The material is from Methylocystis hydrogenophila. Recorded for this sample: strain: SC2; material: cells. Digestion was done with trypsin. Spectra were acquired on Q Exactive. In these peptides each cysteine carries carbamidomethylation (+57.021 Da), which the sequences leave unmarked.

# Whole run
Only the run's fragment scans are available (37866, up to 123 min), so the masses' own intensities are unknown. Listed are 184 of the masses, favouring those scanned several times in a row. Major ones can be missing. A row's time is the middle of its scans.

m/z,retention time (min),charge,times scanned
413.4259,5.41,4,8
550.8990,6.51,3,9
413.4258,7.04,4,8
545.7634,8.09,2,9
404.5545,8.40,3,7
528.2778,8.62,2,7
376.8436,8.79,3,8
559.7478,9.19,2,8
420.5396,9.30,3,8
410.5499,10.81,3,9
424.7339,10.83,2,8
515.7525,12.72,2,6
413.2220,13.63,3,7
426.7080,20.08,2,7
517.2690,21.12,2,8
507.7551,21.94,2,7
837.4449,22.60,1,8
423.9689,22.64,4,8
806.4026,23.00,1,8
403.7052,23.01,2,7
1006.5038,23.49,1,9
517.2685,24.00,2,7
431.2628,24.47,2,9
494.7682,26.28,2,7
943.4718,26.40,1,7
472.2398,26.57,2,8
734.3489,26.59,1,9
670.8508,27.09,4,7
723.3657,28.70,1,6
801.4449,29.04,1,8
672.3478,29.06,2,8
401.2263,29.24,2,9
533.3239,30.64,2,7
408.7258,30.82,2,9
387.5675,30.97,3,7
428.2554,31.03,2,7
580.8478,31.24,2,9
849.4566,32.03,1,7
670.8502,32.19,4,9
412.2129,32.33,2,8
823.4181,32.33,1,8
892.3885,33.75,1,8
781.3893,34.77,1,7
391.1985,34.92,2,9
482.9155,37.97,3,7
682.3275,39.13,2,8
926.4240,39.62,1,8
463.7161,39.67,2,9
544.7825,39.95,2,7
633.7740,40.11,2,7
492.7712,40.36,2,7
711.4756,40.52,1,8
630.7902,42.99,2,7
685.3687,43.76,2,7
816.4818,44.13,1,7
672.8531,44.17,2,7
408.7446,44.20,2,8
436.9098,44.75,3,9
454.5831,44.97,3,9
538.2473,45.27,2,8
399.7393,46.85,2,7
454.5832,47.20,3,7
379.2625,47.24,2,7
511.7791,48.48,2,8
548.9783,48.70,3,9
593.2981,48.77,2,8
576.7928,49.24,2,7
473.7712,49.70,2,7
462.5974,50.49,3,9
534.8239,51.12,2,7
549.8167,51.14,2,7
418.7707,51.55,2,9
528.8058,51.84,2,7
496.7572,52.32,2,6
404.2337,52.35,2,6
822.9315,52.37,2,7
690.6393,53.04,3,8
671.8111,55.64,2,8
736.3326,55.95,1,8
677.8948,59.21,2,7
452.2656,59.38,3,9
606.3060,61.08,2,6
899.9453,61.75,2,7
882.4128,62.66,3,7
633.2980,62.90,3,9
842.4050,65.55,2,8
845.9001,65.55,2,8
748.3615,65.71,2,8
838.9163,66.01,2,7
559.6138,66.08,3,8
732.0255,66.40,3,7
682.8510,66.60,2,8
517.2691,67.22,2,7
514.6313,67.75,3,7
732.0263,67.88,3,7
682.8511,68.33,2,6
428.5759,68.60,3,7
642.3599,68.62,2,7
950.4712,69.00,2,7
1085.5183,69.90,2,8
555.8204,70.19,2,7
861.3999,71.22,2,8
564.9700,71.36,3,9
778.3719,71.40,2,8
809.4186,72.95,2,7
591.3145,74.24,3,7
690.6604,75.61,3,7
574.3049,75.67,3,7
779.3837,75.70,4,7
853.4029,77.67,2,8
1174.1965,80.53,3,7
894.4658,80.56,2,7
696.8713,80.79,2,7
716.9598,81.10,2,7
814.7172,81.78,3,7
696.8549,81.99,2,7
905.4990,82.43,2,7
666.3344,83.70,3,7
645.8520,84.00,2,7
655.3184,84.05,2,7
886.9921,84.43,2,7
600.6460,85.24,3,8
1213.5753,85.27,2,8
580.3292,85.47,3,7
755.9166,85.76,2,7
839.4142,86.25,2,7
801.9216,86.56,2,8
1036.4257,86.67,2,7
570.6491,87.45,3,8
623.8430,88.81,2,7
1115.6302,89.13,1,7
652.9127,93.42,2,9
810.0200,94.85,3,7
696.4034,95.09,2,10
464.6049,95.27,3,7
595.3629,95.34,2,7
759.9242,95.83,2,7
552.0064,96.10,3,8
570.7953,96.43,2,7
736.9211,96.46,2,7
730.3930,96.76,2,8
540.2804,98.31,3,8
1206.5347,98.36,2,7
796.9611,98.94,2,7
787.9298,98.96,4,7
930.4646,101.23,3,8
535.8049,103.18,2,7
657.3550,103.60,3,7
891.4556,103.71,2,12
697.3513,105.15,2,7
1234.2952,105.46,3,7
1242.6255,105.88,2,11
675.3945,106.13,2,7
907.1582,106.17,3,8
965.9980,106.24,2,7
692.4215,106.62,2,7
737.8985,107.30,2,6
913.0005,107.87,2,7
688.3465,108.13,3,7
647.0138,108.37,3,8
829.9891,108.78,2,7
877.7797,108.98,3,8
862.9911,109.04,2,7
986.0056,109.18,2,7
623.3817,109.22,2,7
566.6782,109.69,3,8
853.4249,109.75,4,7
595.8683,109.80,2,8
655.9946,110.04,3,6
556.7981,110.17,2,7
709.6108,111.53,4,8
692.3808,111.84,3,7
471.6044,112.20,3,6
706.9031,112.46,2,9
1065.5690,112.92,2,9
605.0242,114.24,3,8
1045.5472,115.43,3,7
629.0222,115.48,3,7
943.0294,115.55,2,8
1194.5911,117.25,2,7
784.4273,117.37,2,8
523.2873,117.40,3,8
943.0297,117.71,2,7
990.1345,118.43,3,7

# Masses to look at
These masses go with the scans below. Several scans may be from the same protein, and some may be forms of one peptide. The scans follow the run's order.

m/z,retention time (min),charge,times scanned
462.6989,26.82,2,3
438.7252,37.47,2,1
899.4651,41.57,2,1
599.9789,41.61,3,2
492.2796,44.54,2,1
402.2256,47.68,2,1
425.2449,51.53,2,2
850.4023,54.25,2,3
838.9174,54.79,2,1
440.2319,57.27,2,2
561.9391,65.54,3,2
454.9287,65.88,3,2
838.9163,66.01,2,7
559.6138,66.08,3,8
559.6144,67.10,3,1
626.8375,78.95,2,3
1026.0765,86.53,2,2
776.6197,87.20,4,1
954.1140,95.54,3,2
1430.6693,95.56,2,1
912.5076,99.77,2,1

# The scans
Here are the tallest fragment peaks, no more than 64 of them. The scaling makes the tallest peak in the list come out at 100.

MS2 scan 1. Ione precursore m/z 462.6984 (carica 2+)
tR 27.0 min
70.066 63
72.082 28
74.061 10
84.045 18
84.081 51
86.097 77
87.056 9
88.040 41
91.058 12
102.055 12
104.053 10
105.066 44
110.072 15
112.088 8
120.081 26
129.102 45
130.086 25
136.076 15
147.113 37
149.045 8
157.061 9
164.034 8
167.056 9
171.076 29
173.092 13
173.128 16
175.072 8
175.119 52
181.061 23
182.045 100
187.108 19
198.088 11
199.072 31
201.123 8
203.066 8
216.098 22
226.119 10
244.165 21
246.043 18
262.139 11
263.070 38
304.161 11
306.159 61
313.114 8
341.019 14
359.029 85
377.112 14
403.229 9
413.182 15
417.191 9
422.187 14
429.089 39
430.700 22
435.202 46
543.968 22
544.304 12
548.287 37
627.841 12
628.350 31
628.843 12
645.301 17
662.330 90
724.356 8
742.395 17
Assignments: y1 (175.119), y2 (306.159), y3 (435.202), y4 (548.287), y5 (662.330), b2 (263.070), b3 (377.112), y3-H2O (417.191), y5-NH3 (645.301), b2-CH4SO (199.072), b3-CH4SO (313.114), a1 (88.040), parent-CH4SO++ (430.700), imm(E-H2O) (84.045), imm(L/I) (86.097), imm(N) (87.056), imm(E) (102.055), imm(M) (104.053), imm(R-NH3) (112.088)
First choice: DM(ox)NLEMR, probability 99%
Source protein: Uncharacterized protein (LMG27198_32050, A0A9W6GW64, Methylocystis echinoides)

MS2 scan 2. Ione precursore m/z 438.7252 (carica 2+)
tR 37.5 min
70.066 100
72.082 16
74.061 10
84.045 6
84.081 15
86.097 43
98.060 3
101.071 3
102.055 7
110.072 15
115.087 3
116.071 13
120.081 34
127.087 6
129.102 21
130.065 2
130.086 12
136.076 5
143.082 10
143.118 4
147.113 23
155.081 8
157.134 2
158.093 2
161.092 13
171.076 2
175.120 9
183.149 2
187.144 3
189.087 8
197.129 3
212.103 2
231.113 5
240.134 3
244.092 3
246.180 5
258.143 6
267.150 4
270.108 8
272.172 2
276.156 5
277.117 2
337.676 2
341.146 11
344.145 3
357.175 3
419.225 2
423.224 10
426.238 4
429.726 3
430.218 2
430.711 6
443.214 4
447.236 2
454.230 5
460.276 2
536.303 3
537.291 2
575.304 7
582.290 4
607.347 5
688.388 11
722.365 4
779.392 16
Assignments: y1 (147.113), y2 (276.156), y3 (423.224), y4 (536.303), y5 (607.347), y6 (722.365), y7 (779.392), b2 (155.081), b3 (270.108), b4 (341.146), b5 (454.230), y1-H2O (129.102), y1-NH3 (130.086), y2-H2O (258.143), a2 (127.087), a5 (426.238), parent-H2O++ (429.726), parent-NH3++ (430.218), internal GDA (244.092), internal FE (277.117), internal GDAI (357.175), imm(P) (70.066), imm(E-H2O) (84.045), imm(K-NH3) (84.081), imm(L/I) (86.097), imm(E) (102.055), imm(F) (120.081)
First choice: PGDAIFEK, probability 99%
Source protein: Glycerate kinase (F7D13_11815, A0ABX6EKR3, Methylocystis rosea)

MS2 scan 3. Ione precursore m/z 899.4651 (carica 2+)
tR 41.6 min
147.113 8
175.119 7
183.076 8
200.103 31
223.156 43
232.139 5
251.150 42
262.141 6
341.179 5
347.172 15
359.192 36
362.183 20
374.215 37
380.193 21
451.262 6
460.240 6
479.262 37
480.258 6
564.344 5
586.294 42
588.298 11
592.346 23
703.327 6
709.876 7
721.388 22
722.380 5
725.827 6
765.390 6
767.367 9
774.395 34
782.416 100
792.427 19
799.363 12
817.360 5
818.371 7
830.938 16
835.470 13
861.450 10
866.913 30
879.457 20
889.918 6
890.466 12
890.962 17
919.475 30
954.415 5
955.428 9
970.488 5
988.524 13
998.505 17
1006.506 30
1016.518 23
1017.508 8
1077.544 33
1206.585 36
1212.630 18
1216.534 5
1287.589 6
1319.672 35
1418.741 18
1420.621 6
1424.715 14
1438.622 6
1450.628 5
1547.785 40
Assignments: y1 (175.119), y2 (232.139), y4 (374.215), y6 (586.294), y8 (782.416), y9 (919.475), y9++ (460.240), y10 (1006.506), y11 (1077.544), y12 (1206.585), y13 (1319.672), y14 (1418.741), y14++ (709.876), y15 (1547.785), y15++ (774.395), y16++ (830.938), b2 (251.150), b3 (380.193), b4 (479.262), b5 (592.346), b6 (721.388), b7 (792.427), b8 (879.457), b9 (1016.518), b11 (1212.630), b13 (1424.715), y8-NH3 (765.390), b3-H2O (362.183), b8-H2O (861.450), b9-H2O (998.505), a2 (223.156), a9 (988.524), parent-H2O++ (890.466), internal AAG (200.103), parent-H2O++ 13C (890.962)
First choice: HIEVIEASHPVPDAAGR, probability 99%
Source protein: Glycerate kinase (F7D13_11815, A0ABX6EKR3, Methylocystis rosea)

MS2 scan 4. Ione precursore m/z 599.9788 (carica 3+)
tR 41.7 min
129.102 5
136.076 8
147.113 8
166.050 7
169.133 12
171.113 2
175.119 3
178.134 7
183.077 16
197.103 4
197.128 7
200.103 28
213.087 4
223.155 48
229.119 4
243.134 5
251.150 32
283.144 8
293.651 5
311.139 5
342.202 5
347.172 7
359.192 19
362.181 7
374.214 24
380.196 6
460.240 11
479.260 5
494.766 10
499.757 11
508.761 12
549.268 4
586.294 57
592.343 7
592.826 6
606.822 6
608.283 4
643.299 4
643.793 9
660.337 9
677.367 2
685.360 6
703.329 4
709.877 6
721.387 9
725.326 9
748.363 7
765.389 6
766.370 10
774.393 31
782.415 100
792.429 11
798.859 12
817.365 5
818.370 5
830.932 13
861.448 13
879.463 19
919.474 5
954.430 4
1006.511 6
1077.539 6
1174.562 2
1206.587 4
Same neutral mass as scan 3, at another charge and at about the same time. Shared peaks include that scan's y9, y9++, y10, y11, y12, y14++, y15++ and y16++.
Assignments: y1 (175.119), y4 (374.214), y6 (586.294), y6++ (293.651), y7 (685.360), y8 (782.415), y9 (919.474), y9++ (460.240), y10 (1006.511), y11 (1077.539), y12 (1206.587), y13++ (660.337), y14++ (709.877), y15++ (774.393), y16++ (830.932), b2 (251.150), b3 (380.196), b4 (479.260), b5 (592.343), b6 (721.387), b7 (792.429), b8 (879.463), b9++ (508.761), b11++ (606.822), y8-NH3 (765.389), b3-H2O (362.181), b8-H2O (861.448), b9-H2O++ (499.757), a2 (223.155), internal PV-CO (169.133), internal PV (197.128), internal AAG (200.103), internal PD (213.087), internal EV (229.119), internal IE (243.134), internal IEV (342.202)
First choice: HIEVIEASHPVPDAAGR, probability 99%
Source protein: Glycerate kinase (F7D13_11815, A0ABX6EKR3, Methylocystis rosea)

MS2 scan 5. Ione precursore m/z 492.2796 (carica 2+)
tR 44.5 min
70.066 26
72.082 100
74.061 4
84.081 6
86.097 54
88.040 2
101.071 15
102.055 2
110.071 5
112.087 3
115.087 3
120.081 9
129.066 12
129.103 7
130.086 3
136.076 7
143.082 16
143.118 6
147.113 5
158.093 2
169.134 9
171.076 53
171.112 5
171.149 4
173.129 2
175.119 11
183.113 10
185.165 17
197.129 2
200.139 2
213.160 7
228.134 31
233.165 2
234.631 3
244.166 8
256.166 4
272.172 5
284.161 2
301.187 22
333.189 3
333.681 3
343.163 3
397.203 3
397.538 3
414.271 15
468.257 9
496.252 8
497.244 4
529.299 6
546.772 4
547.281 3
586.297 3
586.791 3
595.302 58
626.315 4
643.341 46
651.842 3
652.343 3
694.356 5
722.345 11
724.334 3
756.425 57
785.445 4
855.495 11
Assignments: y1 (147.113), y2 (244.166), y3 (301.187), y4 (414.271), y5 (529.299), y6 (643.341), y7 (756.425), y8 (855.495), b2 (129.066), b3 (228.134), y1-H2O (129.103), y1-NH3 (130.086), y3-NH3 (284.161), y6-NH3 (626.315), a2 (101.071), a3 (200.139), internal AV-CO (143.118), internal AV (171.112), internal VL-CO (185.165), internal VL (213.160), internal LND (343.163), imm(P) (70.066), imm(V) (72.082), imm(K-NH3) (84.081), imm(L/I) (86.097), imm(D) (88.040)
First choice: GAVLNDIGPK, probability 99%
Source protein: Alpha/beta hydrolase (EHO51_03235, A0A3G8M4G7, Methylocystis rosea)

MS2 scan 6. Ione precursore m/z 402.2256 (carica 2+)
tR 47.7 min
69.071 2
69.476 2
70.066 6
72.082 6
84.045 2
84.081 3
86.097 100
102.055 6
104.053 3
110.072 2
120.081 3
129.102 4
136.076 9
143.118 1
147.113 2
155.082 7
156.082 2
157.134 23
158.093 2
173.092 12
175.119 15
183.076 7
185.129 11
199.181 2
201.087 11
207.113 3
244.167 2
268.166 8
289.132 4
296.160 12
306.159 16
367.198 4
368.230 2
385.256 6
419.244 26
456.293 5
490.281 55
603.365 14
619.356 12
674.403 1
Assignments: y1 (175.119), y2 (306.159), y3 (419.244), y4 (490.281), y5 (603.365), y6 (674.403), b2 (201.087), y1-NH3 (158.093), y2-NH3 (289.132), b2-H2O (183.076), b3-H2O (296.160), b4-H2O (367.198), a1 (102.055), a2 (173.092), internal AI-CO (157.134), internal AI (185.129), imm(E-H2O) (84.045), imm(L/I) (86.097), imm(M) (104.053)
First choice: EAIALMR, probability 95%
Source protein: Alpha/beta hydrolase (EHO51_03235, A0A3G8M4G7, Methylocystis rosea)

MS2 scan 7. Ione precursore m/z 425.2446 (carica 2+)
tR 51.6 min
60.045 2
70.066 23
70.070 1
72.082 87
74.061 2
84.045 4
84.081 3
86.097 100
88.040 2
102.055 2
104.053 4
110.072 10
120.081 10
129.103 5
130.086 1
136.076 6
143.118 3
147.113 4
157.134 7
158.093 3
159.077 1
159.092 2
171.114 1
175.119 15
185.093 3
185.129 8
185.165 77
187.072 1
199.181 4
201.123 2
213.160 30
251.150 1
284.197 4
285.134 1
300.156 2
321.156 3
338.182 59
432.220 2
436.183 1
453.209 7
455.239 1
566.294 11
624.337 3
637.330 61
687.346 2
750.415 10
Assignments: y1 (175.119), y2 (338.182), y3 (453.209), y4 (566.294), y5 (637.330), y6 (750.415), b2 (213.160), b3 (284.197), y1-NH3 (158.093), y2-NH3 (321.156), y3-NH3 (436.183), a2 (185.165), internal LA-CO (157.134), internal LA (185.129), internal ALD (300.156), imm(V) (72.082), imm(L/I) (86.097), imm(D) (88.040), imm(Y) (136.076)
First choice: VLALDYR, probability 99%
Source protein: a variant or close relative of Alpha/beta hydrolase (EHO51_03235, A0A3G8M4G7, Methylocystis rosea)

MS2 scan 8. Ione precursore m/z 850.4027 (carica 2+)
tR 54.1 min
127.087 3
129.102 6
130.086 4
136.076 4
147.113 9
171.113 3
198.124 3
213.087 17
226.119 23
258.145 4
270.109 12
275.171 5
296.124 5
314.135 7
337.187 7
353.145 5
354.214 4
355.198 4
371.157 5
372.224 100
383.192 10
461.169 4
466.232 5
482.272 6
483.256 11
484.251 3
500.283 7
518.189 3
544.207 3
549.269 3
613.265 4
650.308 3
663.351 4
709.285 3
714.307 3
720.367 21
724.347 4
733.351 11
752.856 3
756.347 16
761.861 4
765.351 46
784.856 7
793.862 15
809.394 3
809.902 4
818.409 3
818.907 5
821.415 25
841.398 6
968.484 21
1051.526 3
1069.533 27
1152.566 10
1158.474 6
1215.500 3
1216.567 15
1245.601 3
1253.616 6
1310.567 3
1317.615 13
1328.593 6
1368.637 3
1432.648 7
Assignments: y1 (147.113), y2 (275.171), y3 (372.224), y4 (500.283), y5 (663.351), y6 (720.367), y7 (821.415), y8 (968.484), y9 (1069.533), y10 (1216.567), y11 (1317.615), y12 (1432.648), y13++ (765.351), y14++ (793.862), b2 (171.113), b4 (383.192), b12 (1328.593), y1-H2O (129.102), y1-NH3 (130.086), y2-NH3 (258.145), y3-H2O (354.214), y3-NH3 (355.198), y4-H2O (482.272), y4-NH3 (483.256), y9-H2O (1051.526), y10-CH4SO (1152.566), y11-CH4SO (1253.616), y11-H2O++ (650.308), y12-CH4SO (1368.637), y13-CH4SO++ (733.351), y13-H2O++ (756.347), y14-CH4SO++ (761.861), y14-H2O++ (784.856), b5-H2O (466.232), b6-H2O (613.265), b7-H2O (714.307), b12-H2O (1310.567), parent-CH4SO++ (818.409), parent-H2O++ (841.398), internal QP-CO (198.124), internal PD (213.087), internal QP (226.119), internal GPD (270.109), internal PDT-H2O (296.124), internal PDT (314.135), internal GPDT (371.157), internal PDTM(ox) (461.169), internal PDTM(ox)TF (709.285), imm(Y) (136.076), parent-CH4SO++ 13C (818.907)
First choice: LGPDTM(ox)TFTGYQPQK, probability 99%
Source protein: a variant or close relative of Uncharacterized protein (LMG27198_32050, A0A9W6GW64, Methylocystis echinoides)

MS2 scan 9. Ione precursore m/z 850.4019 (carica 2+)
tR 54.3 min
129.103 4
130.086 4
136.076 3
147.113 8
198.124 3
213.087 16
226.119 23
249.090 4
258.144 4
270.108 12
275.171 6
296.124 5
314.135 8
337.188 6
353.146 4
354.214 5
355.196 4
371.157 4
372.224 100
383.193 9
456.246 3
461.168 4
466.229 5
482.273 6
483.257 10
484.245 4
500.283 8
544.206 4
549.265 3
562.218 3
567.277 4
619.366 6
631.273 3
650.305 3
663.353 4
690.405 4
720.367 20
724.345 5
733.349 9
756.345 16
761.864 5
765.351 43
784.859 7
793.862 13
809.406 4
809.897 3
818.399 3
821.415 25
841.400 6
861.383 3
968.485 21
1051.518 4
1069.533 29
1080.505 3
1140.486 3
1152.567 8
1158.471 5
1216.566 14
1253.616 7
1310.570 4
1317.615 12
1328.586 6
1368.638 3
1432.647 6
The same precursor as scan 8 and at about the same time. Shared peaks include scan 8's y7, y8, y9, y10, y11, y12, y13++ and y14++.
Assignments: y1 (147.113), y2 (275.171), y3 (372.224), y4 (500.283), y5 (663.353), y6 (720.367), y7 (821.415), y8 (968.485), y9 (1069.533), y10 (1216.566), y11 (1317.615), y12 (1432.647), y13++ (765.351), y14++ (793.862), b4 (383.193), b5 (484.245), b6 (631.273), b12 (1328.586), y1-H2O (129.103), y1-NH3 (130.086), y2-NH3 (258.144), y3-H2O (354.214), y3-NH3 (355.196), y4-H2O (482.273), y4-NH3 (483.257), y9-H2O (1051.518), y10-CH4SO (1152.567), y11-CH4SO (1253.616), y11-H2O++ (650.305), y12-CH4SO (1368.638), y13-CH4SO++ (733.349), y13-H2O++ (756.345), y14-CH4SO++ (761.864), y14-H2O++ (784.859), b5-H2O (466.229), b6-CH4SO (567.277), b8-H2O (861.383), b12-H2O (1310.570), a5 (456.246), parent-CH4SO++ (818.399), parent-H2O++ (841.400), internal QP-CO (198.124), internal PD (213.087), internal QP (226.119), internal TM(ox) (249.090), internal GPD (270.108), internal PDT-H2O (296.124), internal PDT (314.135), internal GPDT (371.157), internal PDTM(ox) (461.168), internal PDTM(ox)T (562.218), imm(Y) (136.076)
First choice: LGPDTM(ox)TFTGYQPQK, probability 99%
Source protein: a variant or close relative of Uncharacterized protein (LMG27198_32050, A0A9W6GW64, Methylocystis echinoides)

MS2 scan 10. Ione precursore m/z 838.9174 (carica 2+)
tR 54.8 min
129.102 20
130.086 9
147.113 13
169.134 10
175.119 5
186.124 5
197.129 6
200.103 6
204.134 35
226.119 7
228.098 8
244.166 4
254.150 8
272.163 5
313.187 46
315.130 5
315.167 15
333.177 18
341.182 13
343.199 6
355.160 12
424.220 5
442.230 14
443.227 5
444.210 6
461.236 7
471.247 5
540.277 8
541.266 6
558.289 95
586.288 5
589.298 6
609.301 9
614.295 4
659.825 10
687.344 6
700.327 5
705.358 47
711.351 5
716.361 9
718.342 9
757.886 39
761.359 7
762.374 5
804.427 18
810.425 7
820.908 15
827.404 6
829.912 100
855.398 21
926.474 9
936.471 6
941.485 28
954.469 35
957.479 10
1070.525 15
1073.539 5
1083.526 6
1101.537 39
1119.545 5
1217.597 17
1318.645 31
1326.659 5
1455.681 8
Assignments: y1 (147.113), y2 (204.134), y3 (333.177), y4 (461.236), y5 (558.289), y6 (705.358), y7 (804.427), y8 (941.485), y8++ (471.247), y9 (1070.525), y10 (1217.597), y10++ (609.301), y11 (1318.645), y11++ (659.825), y12++ (716.361), b10 (1119.545), y1-H2O (129.102), y1-NH3 (130.086), y2-H2O (186.124), y3-H2O (315.167), y4-H2O (443.227), y4-NH3 (444.210), y5-H2O (540.277), y5-NH3 (541.266), y6-H2O (687.344), y13-H2O++ (757.886), b3-H2O (228.098), b4-H2O (341.182), b5-H2O (442.230), b6-H2O (589.298), b7-H2O (718.342), b8-H2O (855.398), b9-H2O (954.469), b10-H2O (1101.537), b12-H2O (1326.659), b13-H2O (1455.681), parent-H2O++ (829.912), internal PQ (226.119), internal GTL-H2O (254.150), internal GTL (272.163), internal QEG (315.130), internal PQE (355.160)
First choice: SGTLTFEHVFPQEGK, probability 99%
Source protein: a variant or close relative of Uncharacterized protein (LMG27198_32050, A0A9W6GW64, Methylocystis echinoides)

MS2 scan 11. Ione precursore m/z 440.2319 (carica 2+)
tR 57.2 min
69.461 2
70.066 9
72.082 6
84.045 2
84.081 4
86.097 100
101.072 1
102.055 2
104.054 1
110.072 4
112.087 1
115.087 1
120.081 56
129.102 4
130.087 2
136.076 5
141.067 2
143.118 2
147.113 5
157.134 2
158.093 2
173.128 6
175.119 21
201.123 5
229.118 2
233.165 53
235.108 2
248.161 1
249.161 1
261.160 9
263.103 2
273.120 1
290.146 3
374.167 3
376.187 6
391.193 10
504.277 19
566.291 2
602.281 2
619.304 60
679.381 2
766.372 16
Assignments: y1 (175.119), y2 (290.146), y3 (391.193), y4 (504.277), y5 (619.304), y6 (766.372), b2 (261.160), b3 (376.187), y1-NH3 (158.093), y2-NH3 (273.120), y3-NH3 (374.167), y5-NH3 (602.281), a2 (233.165), internal DI-CO (201.123), internal DI (229.118), internal FD-CO (235.108), internal FD (263.103), imm(L/I) (86.097), imm(R-NH3) (112.087), imm(F) (120.081)
First choice: LFDITDR, probability 99%
Source protein: Hydrogenase expression/formation protein (EHO51_17405, A0A3G8MCZ1, Methylocystis rosea)

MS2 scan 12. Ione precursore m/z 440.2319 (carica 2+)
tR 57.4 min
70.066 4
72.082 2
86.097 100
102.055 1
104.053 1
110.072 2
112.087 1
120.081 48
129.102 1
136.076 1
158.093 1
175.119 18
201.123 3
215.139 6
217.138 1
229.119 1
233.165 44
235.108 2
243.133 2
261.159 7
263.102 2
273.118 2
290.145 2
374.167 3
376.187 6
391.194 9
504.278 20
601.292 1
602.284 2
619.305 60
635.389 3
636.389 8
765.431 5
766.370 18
The same precursor as scan 11 and at about the same time. The peaks in common include that scan's b2, b3, y1, y2, y3, y4, y5 and y6.
Assignments: y1 (175.119), y2 (290.145), y3 (391.194), y4 (504.278), y5 (619.305), y6 (766.370), b2 (261.159), b3 (376.187), y1-NH3 (158.093), y2-NH3 (273.118), y3-NH3 (374.167), y5-H2O (601.292), y5-NH3 (602.284), a2 (233.165), internal DI-CO (201.123), internal IT (215.139), internal DI (229.119), internal FD-CO (235.108), internal FD (263.102), imm(L/I) (86.097), imm(R-NH3) (112.087), imm(F) (120.081)
First choice: LFDITDR, probability 99%
Source protein: Hydrogenase expression/formation protein (EHO51_17405, A0A3G8MCZ1, Methylocystis rosea)

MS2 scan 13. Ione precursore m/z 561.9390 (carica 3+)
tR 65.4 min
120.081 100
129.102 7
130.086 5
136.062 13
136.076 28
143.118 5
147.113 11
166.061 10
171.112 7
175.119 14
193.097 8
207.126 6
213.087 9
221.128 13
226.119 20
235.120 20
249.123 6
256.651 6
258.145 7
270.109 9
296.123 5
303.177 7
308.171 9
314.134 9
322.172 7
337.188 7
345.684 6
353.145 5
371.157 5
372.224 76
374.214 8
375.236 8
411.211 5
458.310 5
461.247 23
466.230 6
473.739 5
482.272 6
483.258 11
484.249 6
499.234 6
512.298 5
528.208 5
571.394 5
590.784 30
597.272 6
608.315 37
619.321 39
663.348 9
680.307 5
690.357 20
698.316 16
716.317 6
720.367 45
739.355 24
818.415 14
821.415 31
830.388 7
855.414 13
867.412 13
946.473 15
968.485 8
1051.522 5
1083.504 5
Compared with scan 9, this peptide measures about 15.99 Da lighter. Shared peaks include that scan's y1, y3, y5, y6, y7 and y8.
Assignments: y1 (147.113), y3 (372.224), y5 (663.348), y6 (720.367), y7 (821.415), y7++ (411.211), y8 (968.485), b2 (171.112), y1-H2O (129.102), y1-NH3 (130.086), y2-NH3 (258.145), y4-H2O (482.272), y4-NH3 (483.258), y9-H2O (1051.522), b5-H2O (466.230), b6-H2O (597.272), b7-H2O (698.316), a2 (143.118), internal PD (213.087), internal TF-CO (221.128), internal QP (226.119), internal TF (249.123), internal GPD (270.109), internal PDT-H2O (296.123), internal PDT (314.134), internal GPDT (371.157), imm(F) (120.081), imm(Y) (136.076)
First choice: LGPDTMTFTGYQPQK, probability 99%
Source protein: a variant or close relative of Uncharacterized protein (LMG27198_32050, A0A9W6GW64, Methylocystis echinoides)

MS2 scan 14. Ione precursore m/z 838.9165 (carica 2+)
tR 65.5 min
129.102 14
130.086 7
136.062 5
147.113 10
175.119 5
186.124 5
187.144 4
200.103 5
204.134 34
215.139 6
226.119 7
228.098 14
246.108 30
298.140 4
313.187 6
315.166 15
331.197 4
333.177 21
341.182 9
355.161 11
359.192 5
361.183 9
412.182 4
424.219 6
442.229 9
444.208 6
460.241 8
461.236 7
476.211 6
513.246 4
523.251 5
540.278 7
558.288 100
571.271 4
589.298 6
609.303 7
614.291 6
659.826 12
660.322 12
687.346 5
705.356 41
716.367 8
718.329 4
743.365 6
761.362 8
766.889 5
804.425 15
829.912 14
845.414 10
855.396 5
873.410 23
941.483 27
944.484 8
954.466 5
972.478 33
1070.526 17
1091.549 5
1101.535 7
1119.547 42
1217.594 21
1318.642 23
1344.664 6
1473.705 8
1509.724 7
The same precursor as scan 10, but 11 min later. Shared peaks include that scan's y7, y8, y9, y10, y10++, y11, y11++ and y12++.
Assignments: y1 (147.113), y2 (204.134), y3 (333.177), y4 (461.236), y5 (558.288), y6 (705.356), y7 (804.425), y8 (941.483), y9 (1070.526), y10 (1217.594), y10++ (609.303), y11 (1318.642), y11++ (659.826), y12++ (716.367), y13++ (766.889), b3 (246.108), b4 (359.192), b5 (460.241), b8 (873.410), b9 (972.478), b10 (1119.547), b12 (1344.664), b13 (1473.705), y1-H2O (129.102), y1-NH3 (130.086), y2-H2O (186.124), y3-H2O (315.166), y4-NH3 (444.208), y5-H2O (540.278), y6-H2O (687.346), b3-H2O (228.098), b4-H2O (341.182), b5-H2O (442.229), b6-H2O (589.298), b8-H2O (855.396), b9-H2O (954.466), b10-H2O (1101.535), a4 (331.197), a8 (845.414), a9 (944.484), a10 (1091.549), parent-H2O++ (829.912), internal TL-CO (187.144), internal TL (215.139), internal PQ (226.119), internal PQE (355.161), internal PQEG (412.182), internal FEHV (513.246), y11++ 13C (660.322)
First choice: SGTLTFEHVFPQEGK, probability 99%
Source protein: a variant or close relative of Uncharacterized protein (LMG27198_32050, A0A9W6GW64, Methylocystis echinoides)

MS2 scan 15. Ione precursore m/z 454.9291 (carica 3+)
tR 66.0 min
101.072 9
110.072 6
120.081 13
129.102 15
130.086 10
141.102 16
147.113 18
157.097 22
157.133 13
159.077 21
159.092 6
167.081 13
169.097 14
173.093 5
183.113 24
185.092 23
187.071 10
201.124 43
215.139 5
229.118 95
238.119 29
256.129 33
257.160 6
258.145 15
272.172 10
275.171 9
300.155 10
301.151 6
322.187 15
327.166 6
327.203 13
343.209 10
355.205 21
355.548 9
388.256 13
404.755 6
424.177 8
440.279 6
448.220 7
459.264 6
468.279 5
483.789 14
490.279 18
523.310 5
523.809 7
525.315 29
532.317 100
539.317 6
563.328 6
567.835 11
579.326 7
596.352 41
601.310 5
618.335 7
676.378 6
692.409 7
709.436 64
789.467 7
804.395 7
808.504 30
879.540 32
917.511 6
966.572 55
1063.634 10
Assignments: -
First choice: no reliable match

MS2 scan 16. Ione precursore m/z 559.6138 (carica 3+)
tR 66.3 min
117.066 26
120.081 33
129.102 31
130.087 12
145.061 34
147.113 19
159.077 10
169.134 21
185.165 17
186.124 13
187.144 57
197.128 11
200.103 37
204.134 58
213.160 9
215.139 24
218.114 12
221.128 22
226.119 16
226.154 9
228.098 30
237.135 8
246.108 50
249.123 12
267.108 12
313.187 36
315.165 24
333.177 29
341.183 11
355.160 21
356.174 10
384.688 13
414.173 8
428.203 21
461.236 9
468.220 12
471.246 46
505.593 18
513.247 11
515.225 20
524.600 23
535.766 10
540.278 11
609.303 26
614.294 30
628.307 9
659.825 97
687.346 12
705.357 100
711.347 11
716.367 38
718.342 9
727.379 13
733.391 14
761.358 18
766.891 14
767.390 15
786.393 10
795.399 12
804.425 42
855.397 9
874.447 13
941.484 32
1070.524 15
Same neutral mass as scan 10, at another charge, but 12 min later. Shared peaks include scan 10's y6, y7, y8, y8++, y9, y10++, y11++ and y12++.
Assignments: y1 (147.113), y2 (204.134), y3 (333.177), y4 (461.236), y6 (705.357), y7 (804.425), y8 (941.484), y8++ (471.246), y9 (1070.524), y9++ (535.766), y10++ (609.303), y11++ (659.825), y12++ (716.367), y13++ (766.891), y14++ (795.399), b2 (145.061), b3 (246.108), y1-H2O (129.102), y1-NH3 (130.087), y2-H2O (186.124), y3-H2O (315.165), y5-H2O (540.278), y6-H2O (687.346), y14-H2O++ (786.393), b3-H2O (228.098), b4-H2O (341.183), b7-H2O (718.342), b8-H2O (855.397), b8-H2O++ (428.203), a2 (117.066), a3 (218.114), internal GT (159.077), internal TL-CO (187.144), internal TL-H2O (197.128), internal TL (215.139), internal TF-CO (221.128), internal PQ (226.119), internal HV (237.135), internal TF (249.123), internal EH (267.108), internal PQE (355.160), internal FEHV (513.247), internal TFEH (515.225), imm(F) (120.081), y13++ 13C (767.390)
First choice: SGTLTFEHVFPQEGK, probability 99%
Source protein: a variant or close relative of Uncharacterized protein (LMG27198_32050, A0A9W6GW64, Methylocystis echinoides)

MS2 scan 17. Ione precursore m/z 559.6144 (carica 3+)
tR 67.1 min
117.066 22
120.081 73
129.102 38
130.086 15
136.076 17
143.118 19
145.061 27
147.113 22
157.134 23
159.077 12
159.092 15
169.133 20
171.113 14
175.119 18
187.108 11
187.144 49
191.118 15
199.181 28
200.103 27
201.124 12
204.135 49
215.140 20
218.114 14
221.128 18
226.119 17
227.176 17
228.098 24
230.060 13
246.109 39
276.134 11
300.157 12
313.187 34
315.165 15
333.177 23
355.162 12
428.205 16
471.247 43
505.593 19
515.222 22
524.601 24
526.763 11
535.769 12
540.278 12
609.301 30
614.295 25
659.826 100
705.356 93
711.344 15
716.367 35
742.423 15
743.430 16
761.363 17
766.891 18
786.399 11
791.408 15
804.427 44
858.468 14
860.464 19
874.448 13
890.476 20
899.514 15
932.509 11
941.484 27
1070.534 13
Same neutral mass as scan 10, at another charge, but 12 min later. Shared peaks include scan 10's y6, y7, y8, y8++, y9, y10++, y11++ and y12++.
Assignments: y1 (147.113), y2 (204.135), y3 (333.177), y6 (705.356), y7 (804.427), y8 (941.484), y8++ (471.247), y9 (1070.534), y9++ (535.769), y10++ (609.301), y11++ (659.826), y12++ (716.367), y13++ (766.891), b2 (145.061), b3 (246.109), y1-H2O (129.102), y1-NH3 (130.086), y2-NH3 (187.108), y3-H2O (315.165), y5-H2O (540.278), y9-H2O++ (526.763), b3-H2O (228.098), b8-H2O++ (428.205), a2 (117.066), a3 (218.114), internal GT (159.077), internal TL-CO (187.144), internal TL (215.140), internal PQ (226.119), internal PQE (355.162), internal TFEH (515.222), imm(F) (120.081)
First choice: SGTLTFEHVFPQEGK, probability 99%
Source protein: a variant or close relative of Uncharacterized protein (LMG27198_32050, A0A9W6GW64, Methylocystis echinoides)

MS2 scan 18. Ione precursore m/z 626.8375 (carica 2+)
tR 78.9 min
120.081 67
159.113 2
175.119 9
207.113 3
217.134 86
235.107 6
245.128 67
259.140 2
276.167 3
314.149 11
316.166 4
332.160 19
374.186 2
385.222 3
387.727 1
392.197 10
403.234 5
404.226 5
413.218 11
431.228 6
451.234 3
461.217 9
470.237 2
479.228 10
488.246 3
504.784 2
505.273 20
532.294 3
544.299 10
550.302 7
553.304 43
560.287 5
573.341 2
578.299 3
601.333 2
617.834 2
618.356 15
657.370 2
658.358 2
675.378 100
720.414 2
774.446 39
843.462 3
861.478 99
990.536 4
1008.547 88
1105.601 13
Assignments: y2 (276.167), y3 (404.226), y4 (505.273), y5 (618.356), y6 (675.378), y7 (774.446), y7++ (387.727), y8 (861.478), y9 (1008.547), y10 (1105.601), y10++ (553.304), b2 (245.128), b3 (392.197), b4 (479.228), b5 (578.299), y2-NH3 (259.140), y4-NH3 (488.246), y5-NH3 (601.333), y6-H2O (657.370), y6-NH3 (658.358), y8-H2O (843.462), y9-H2O (990.536), y10-H2O++ (544.299), b3-H2O (374.186), b4-H2O (461.217), b5-H2O (560.287), a2 (217.134), a4 (451.234), a5 (550.302), parent-H2O++ (617.834), internal FS-CO (207.113), internal FS (235.107), internal PFS-H2O (314.149), internal PFS (332.160), internal PFSV (431.228), imm(F) (120.081)
First choice: FPFSVGLTQSR(me), probability 60%
Source protein: a variant or close relative of Uncharacterized protein (LMG27198_32050, A0A9W6GW64, Methylocystis echinoides), if the peptide is right

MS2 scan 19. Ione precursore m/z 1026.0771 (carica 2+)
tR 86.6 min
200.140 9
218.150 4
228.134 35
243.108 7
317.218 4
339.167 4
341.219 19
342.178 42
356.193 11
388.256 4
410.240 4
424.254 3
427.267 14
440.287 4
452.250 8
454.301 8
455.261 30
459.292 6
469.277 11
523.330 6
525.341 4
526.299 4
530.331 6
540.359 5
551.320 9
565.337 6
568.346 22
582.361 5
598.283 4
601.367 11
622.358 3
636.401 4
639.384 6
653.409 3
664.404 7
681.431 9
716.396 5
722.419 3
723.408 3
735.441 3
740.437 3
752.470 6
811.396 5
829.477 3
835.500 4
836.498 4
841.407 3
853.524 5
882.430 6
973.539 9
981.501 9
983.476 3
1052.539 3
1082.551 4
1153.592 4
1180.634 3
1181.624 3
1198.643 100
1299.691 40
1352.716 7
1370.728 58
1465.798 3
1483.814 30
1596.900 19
Assignments: y2 (218.150), y3 (317.218), y4 (388.256), y5 (459.292), y6 (530.331), y7 (601.367), y8 (716.396), y9 (829.477), y11 (973.539), y13 (1198.643), y14 (1299.691), y15 (1370.728), y16 (1483.814), y17 (1596.900), b2 (228.134), b3 (342.178), b4 (455.261), b5 (568.346), b6 (681.431), b7 (752.470), y13-H2O (1180.634), y13-NH3 (1181.624), y15-H2O (1352.716), y16-H2O (1465.798), b5-NH3 (551.320), b6-NH3 (664.404), b7-NH3 (735.441), b8-H2O (835.500), a2 (200.140), a4 (427.267), internal QN (243.108), internal NIL (341.219), internal QNI (356.193), internal NILI (454.301), internal QNIL (469.277), internal PQGSLD (598.283)
First choice: VQNILIATPQGSLDAAAAVAK, probability 99%
Source protein: Glycerate kinase (F7D13_11815, A0ABX6EKR3, Methylocystis rosea)

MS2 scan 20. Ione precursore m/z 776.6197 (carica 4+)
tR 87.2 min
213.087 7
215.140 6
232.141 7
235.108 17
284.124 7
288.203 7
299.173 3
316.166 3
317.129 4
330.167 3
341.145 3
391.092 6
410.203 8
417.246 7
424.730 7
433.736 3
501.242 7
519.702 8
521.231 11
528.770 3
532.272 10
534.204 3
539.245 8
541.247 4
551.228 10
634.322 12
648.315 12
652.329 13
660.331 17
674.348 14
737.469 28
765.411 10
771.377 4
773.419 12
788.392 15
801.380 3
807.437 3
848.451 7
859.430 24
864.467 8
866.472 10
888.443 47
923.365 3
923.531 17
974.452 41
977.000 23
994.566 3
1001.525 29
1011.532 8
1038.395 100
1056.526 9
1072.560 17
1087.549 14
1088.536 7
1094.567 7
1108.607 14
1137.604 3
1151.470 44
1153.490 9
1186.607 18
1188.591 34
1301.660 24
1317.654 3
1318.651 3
Assignments: y2 (288.203), y3 (417.246), y4 (532.272), y5 (660.331), y6 (788.392), y7 (859.430), y8 (974.452), y9 (1087.549), y10 (1188.591), y11 (1301.660), y18++ (977.000), b4 (501.242), b5 (648.315), b7 (923.365), b8 (1038.395), b8++ (519.702), b9 (1151.470), internal PD (213.087), internal TI (215.140), internal PDA (284.124), internal TLD (330.167), internal PDAG (341.145), internal CDD (391.092), internal PDAGPT (539.245)
First choice: SREQFCDDIPDAGPTIITLDAQQDELR, probability 99%
Source protein: Uncharacterized protein (LMG27198_32050, A0A9W6GW64, Methylocystis echinoides)
Apparently also in the isolation window: SFMNAIDVDEVVGR/2 at m/z 776.38, with y2 (232.141), b2 (235.108), b5 (551.228), y6 (674.348), y7 (773.419), y8 (888.443), y9 (1001.525), y10 (1072.560), y11 (1186.607), y12 (1317.654)

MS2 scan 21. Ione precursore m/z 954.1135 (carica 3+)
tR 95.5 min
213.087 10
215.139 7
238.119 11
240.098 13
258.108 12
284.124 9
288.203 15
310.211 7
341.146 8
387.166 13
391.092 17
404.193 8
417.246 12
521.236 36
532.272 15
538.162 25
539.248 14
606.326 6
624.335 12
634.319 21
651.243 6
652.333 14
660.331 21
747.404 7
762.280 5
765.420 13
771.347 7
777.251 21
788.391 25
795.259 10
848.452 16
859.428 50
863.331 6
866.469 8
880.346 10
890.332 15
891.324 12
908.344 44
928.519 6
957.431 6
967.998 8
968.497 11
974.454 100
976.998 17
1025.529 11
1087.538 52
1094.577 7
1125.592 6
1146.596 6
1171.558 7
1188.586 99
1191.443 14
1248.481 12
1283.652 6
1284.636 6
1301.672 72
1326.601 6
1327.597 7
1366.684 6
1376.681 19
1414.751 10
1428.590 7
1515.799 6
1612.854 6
Against scan 20, the neutral mass is about 243.13 Da lighter. Shared peaks include that scan's y5, y6, y7, y8, y9, y10, y11 and y18++. Moved by the same mass: scan 20's b4 to 258.108 (b2 here), b8 to 795.259 (b6 here), b9 to 908.344 (b7 here).
Assignments: y2 (288.203), y3 (417.246), y4 (532.272), y5 (660.331), y6 (788.391), y7 (859.428), y8 (974.454), y9 (1087.538), y10 (1188.586), y11 (1301.672), y12 (1414.751), y13 (1515.799), y14 (1612.854), y18++ (976.998), b2 (258.108), b6 (795.259), b7 (908.344), b11 (1248.481), y8-NH3 (957.431), y10-NH3 (1171.558), y11-H2O (1283.652), y11-NH3 (1284.636), y18-H2O++ (967.998), b2-H2O (240.098), b3-H2O (387.166), b6-H2O (777.251), b7-H2O (890.332), b7-NH3 (891.324), a7 (880.346), internal PD (213.087), internal TI (215.139), internal PDA (284.124), internal PDAG (341.146), internal CDD (391.092), internal FCDD (538.162), internal PDAGPT (539.248), y18-H2O++ 13C (968.497)
First choice: EQFCDDIPDAGPTIITLDAQQDELR, probability 99%
Source protein: Uncharacterized protein (LMG27198_32050, A0A9W6GW64, Methylocystis echinoides)

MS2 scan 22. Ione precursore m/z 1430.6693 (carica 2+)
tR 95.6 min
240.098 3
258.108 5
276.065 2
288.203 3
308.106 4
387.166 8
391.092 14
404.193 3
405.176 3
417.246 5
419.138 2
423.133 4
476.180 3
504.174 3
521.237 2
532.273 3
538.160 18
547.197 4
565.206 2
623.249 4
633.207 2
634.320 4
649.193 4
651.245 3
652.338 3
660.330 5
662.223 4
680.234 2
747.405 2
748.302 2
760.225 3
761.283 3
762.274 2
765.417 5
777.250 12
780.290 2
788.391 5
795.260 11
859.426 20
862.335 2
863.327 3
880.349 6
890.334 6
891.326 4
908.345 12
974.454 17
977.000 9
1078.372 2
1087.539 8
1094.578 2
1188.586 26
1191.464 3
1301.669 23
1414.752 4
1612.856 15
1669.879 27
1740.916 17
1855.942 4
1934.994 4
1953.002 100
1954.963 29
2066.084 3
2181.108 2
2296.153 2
The same neutral mass as scan 21, in a different charge state and at about the same time. Recurring here: that scan's y7, y8, y9, y10, y11, y12, y14 and y18++.
Assignments: y2 (288.203), y3 (417.246), y4 (532.273), y5 (660.330), y6 (788.391), y7 (859.426), y8 (974.454), y9 (1087.539), y10 (1188.586), y11 (1301.669), y12 (1414.752), y14 (1612.856), y15 (1669.879), y16 (1740.916), y17 (1855.942), y18 (1953.002), y18++ (977.000), y19 (2066.084), y20 (2181.108), b2 (258.108), b3 (405.176), b4 (565.206), b5 (680.234), b6 (795.260), b7 (908.345), b10 (1191.464), y18-H2O (1934.994), b2-H2O (240.098), b3-H2O (387.166), b4-H2O (547.197), b5-H2O (662.223), b6-H2O (777.250), b7-H2O (890.334), b7-NH3 (891.326), a7 (880.349), internal CD (276.065), internal FC (308.106), internal CDD (391.092), internal FCD (423.133), internal CDDI (504.174), internal FCDD (538.160)
First choice: EQFCDDIPDAGPTIITLDAQQDELR, probability 99%
Source protein: Uncharacterized protein (LMG27198_32050, A0A9W6GW64, Methylocystis echinoides)

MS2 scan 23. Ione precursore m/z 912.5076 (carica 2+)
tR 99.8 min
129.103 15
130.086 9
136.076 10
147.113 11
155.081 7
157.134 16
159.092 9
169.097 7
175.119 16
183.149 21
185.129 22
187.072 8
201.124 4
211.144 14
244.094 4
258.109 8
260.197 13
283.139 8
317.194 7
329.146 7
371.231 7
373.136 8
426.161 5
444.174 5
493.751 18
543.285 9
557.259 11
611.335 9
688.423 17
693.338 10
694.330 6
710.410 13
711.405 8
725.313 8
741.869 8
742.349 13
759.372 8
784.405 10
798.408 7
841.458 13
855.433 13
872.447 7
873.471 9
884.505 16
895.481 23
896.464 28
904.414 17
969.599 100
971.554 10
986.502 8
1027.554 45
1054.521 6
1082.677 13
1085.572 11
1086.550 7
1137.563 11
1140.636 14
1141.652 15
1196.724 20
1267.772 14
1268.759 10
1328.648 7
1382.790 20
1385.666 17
Assignments: y1 (147.113), y2 (260.197), y6 (688.423), y9 (969.599), y10 (1082.677), y11 (1196.724), y12 (1267.772), y13 (1382.790), b2 (185.129), b6 (557.259), y1-H2O (129.103), y1-NH3 (130.086), b8-NH3 (725.313), a2 (157.134), internal GAD (244.094), internal AEG (258.109), internal AEGA (329.146), internal EGAD (373.136)
First choice: LAEGADANLPALSLEVLK, probability 99%
Source protein: Fic family protein (EHO51_19380, A0A3G8MDM6, Methylocystis rosea)

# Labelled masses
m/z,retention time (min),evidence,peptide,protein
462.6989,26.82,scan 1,DM(ox)NLEMR,Uncharacterized protein (A0A9W6GW64)
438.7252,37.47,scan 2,PGDAIFEK,Glycerate kinase (A0ABX6EKR3)
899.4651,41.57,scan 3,HIEVIEASHPVPDAAGR,Glycerate kinase (A0ABX6EKR3)
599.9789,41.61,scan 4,HIEVIEASHPVPDAAGR,Glycerate kinase (A0ABX6EKR3)
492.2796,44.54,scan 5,GAVLNDIGPK,Alpha/beta hydrolase (A0A3G8M4G7)
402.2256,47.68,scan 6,EAIALMR,Alpha/beta hydrolase (A0A3G8M4G7)
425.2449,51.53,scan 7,VLALDYR,a variant or close relative of Alpha/beta hydrolase (A0A3G8M4G7)
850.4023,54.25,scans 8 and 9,LGPDTM(ox)TFTGYQPQK,a variant or close relative of Uncharacterized protein (A0A9W6GW64)
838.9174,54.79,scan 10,SGTLTFEHVFPQEGK,a variant or close relative of Uncharacterized protein (A0A9W6GW64)
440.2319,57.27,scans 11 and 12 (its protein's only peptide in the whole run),LFDITDR,Hydrogenase expression/formation protein (A0A3G8MCZ1) (rests on one peptide)
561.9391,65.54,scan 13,LGPDTMTFTGYQPQK,a variant or close relative of Uncharacterized protein (A0A9W6GW64)
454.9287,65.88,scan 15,no label,-
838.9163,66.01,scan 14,SGTLTFEHVFPQEGK,a variant or close relative of Uncharacterized protein (A0A9W6GW64)
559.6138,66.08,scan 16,SGTLTFEHVFPQEGK,a variant or close relative of Uncharacterized protein (A0A9W6GW64)
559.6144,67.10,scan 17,SGTLTFEHVFPQEGK,a variant or close relative of Uncharacterized protein (A0A9W6GW64)
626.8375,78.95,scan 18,FPFSVGLTQSR(me) (uncertain),"a variant or close relative of Uncharacterized protein (A0A9W6GW64), if the peptide is right"
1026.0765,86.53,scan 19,VQNILIATPQGSLDAAAAVAK,Glycerate kinase (A0ABX6EKR3)
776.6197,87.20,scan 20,SREQFCDDIPDAGPTIITLDAQQDELR,Uncharacterized protein (A0A9W6GW64)
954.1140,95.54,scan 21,EQFCDDIPDAGPTIITLDAQQDELR,Uncharacterized protein (A0A9W6GW64)
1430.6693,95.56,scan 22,EQFCDDIPDAGPTIITLDAQQDELR,Uncharacterized protein (A0A9W6GW64)
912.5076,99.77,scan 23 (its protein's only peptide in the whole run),LAEGADANLPALSLEVLK,Fic family protein (A0A3G8MDM6) (rests on one peptide)

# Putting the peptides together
- Scans 1, 8, 9, 10, 13, 14, 16, 17, 20, 21 and 22: 5 peptides of Uncharacterized protein (LMG27198_32050, A0A9W6GW64, Methylocystis echinoides) or of its close relatives. Scan 18 may belong here too.
- Scans 2, 3, 4 and 19: 3 peptides of Glycerate kinase (F7D13_11815, A0ABX6EKR3, Methylocystis rosea). These scans cover residues 80-96 and 240-268 of its 424 residues.
- Scans 5, 6 and 7: 3 peptides of Alpha/beta hydrolase (EHO51_03235, A0A3G8M4G7, Methylocystis rosea) or of its close relatives.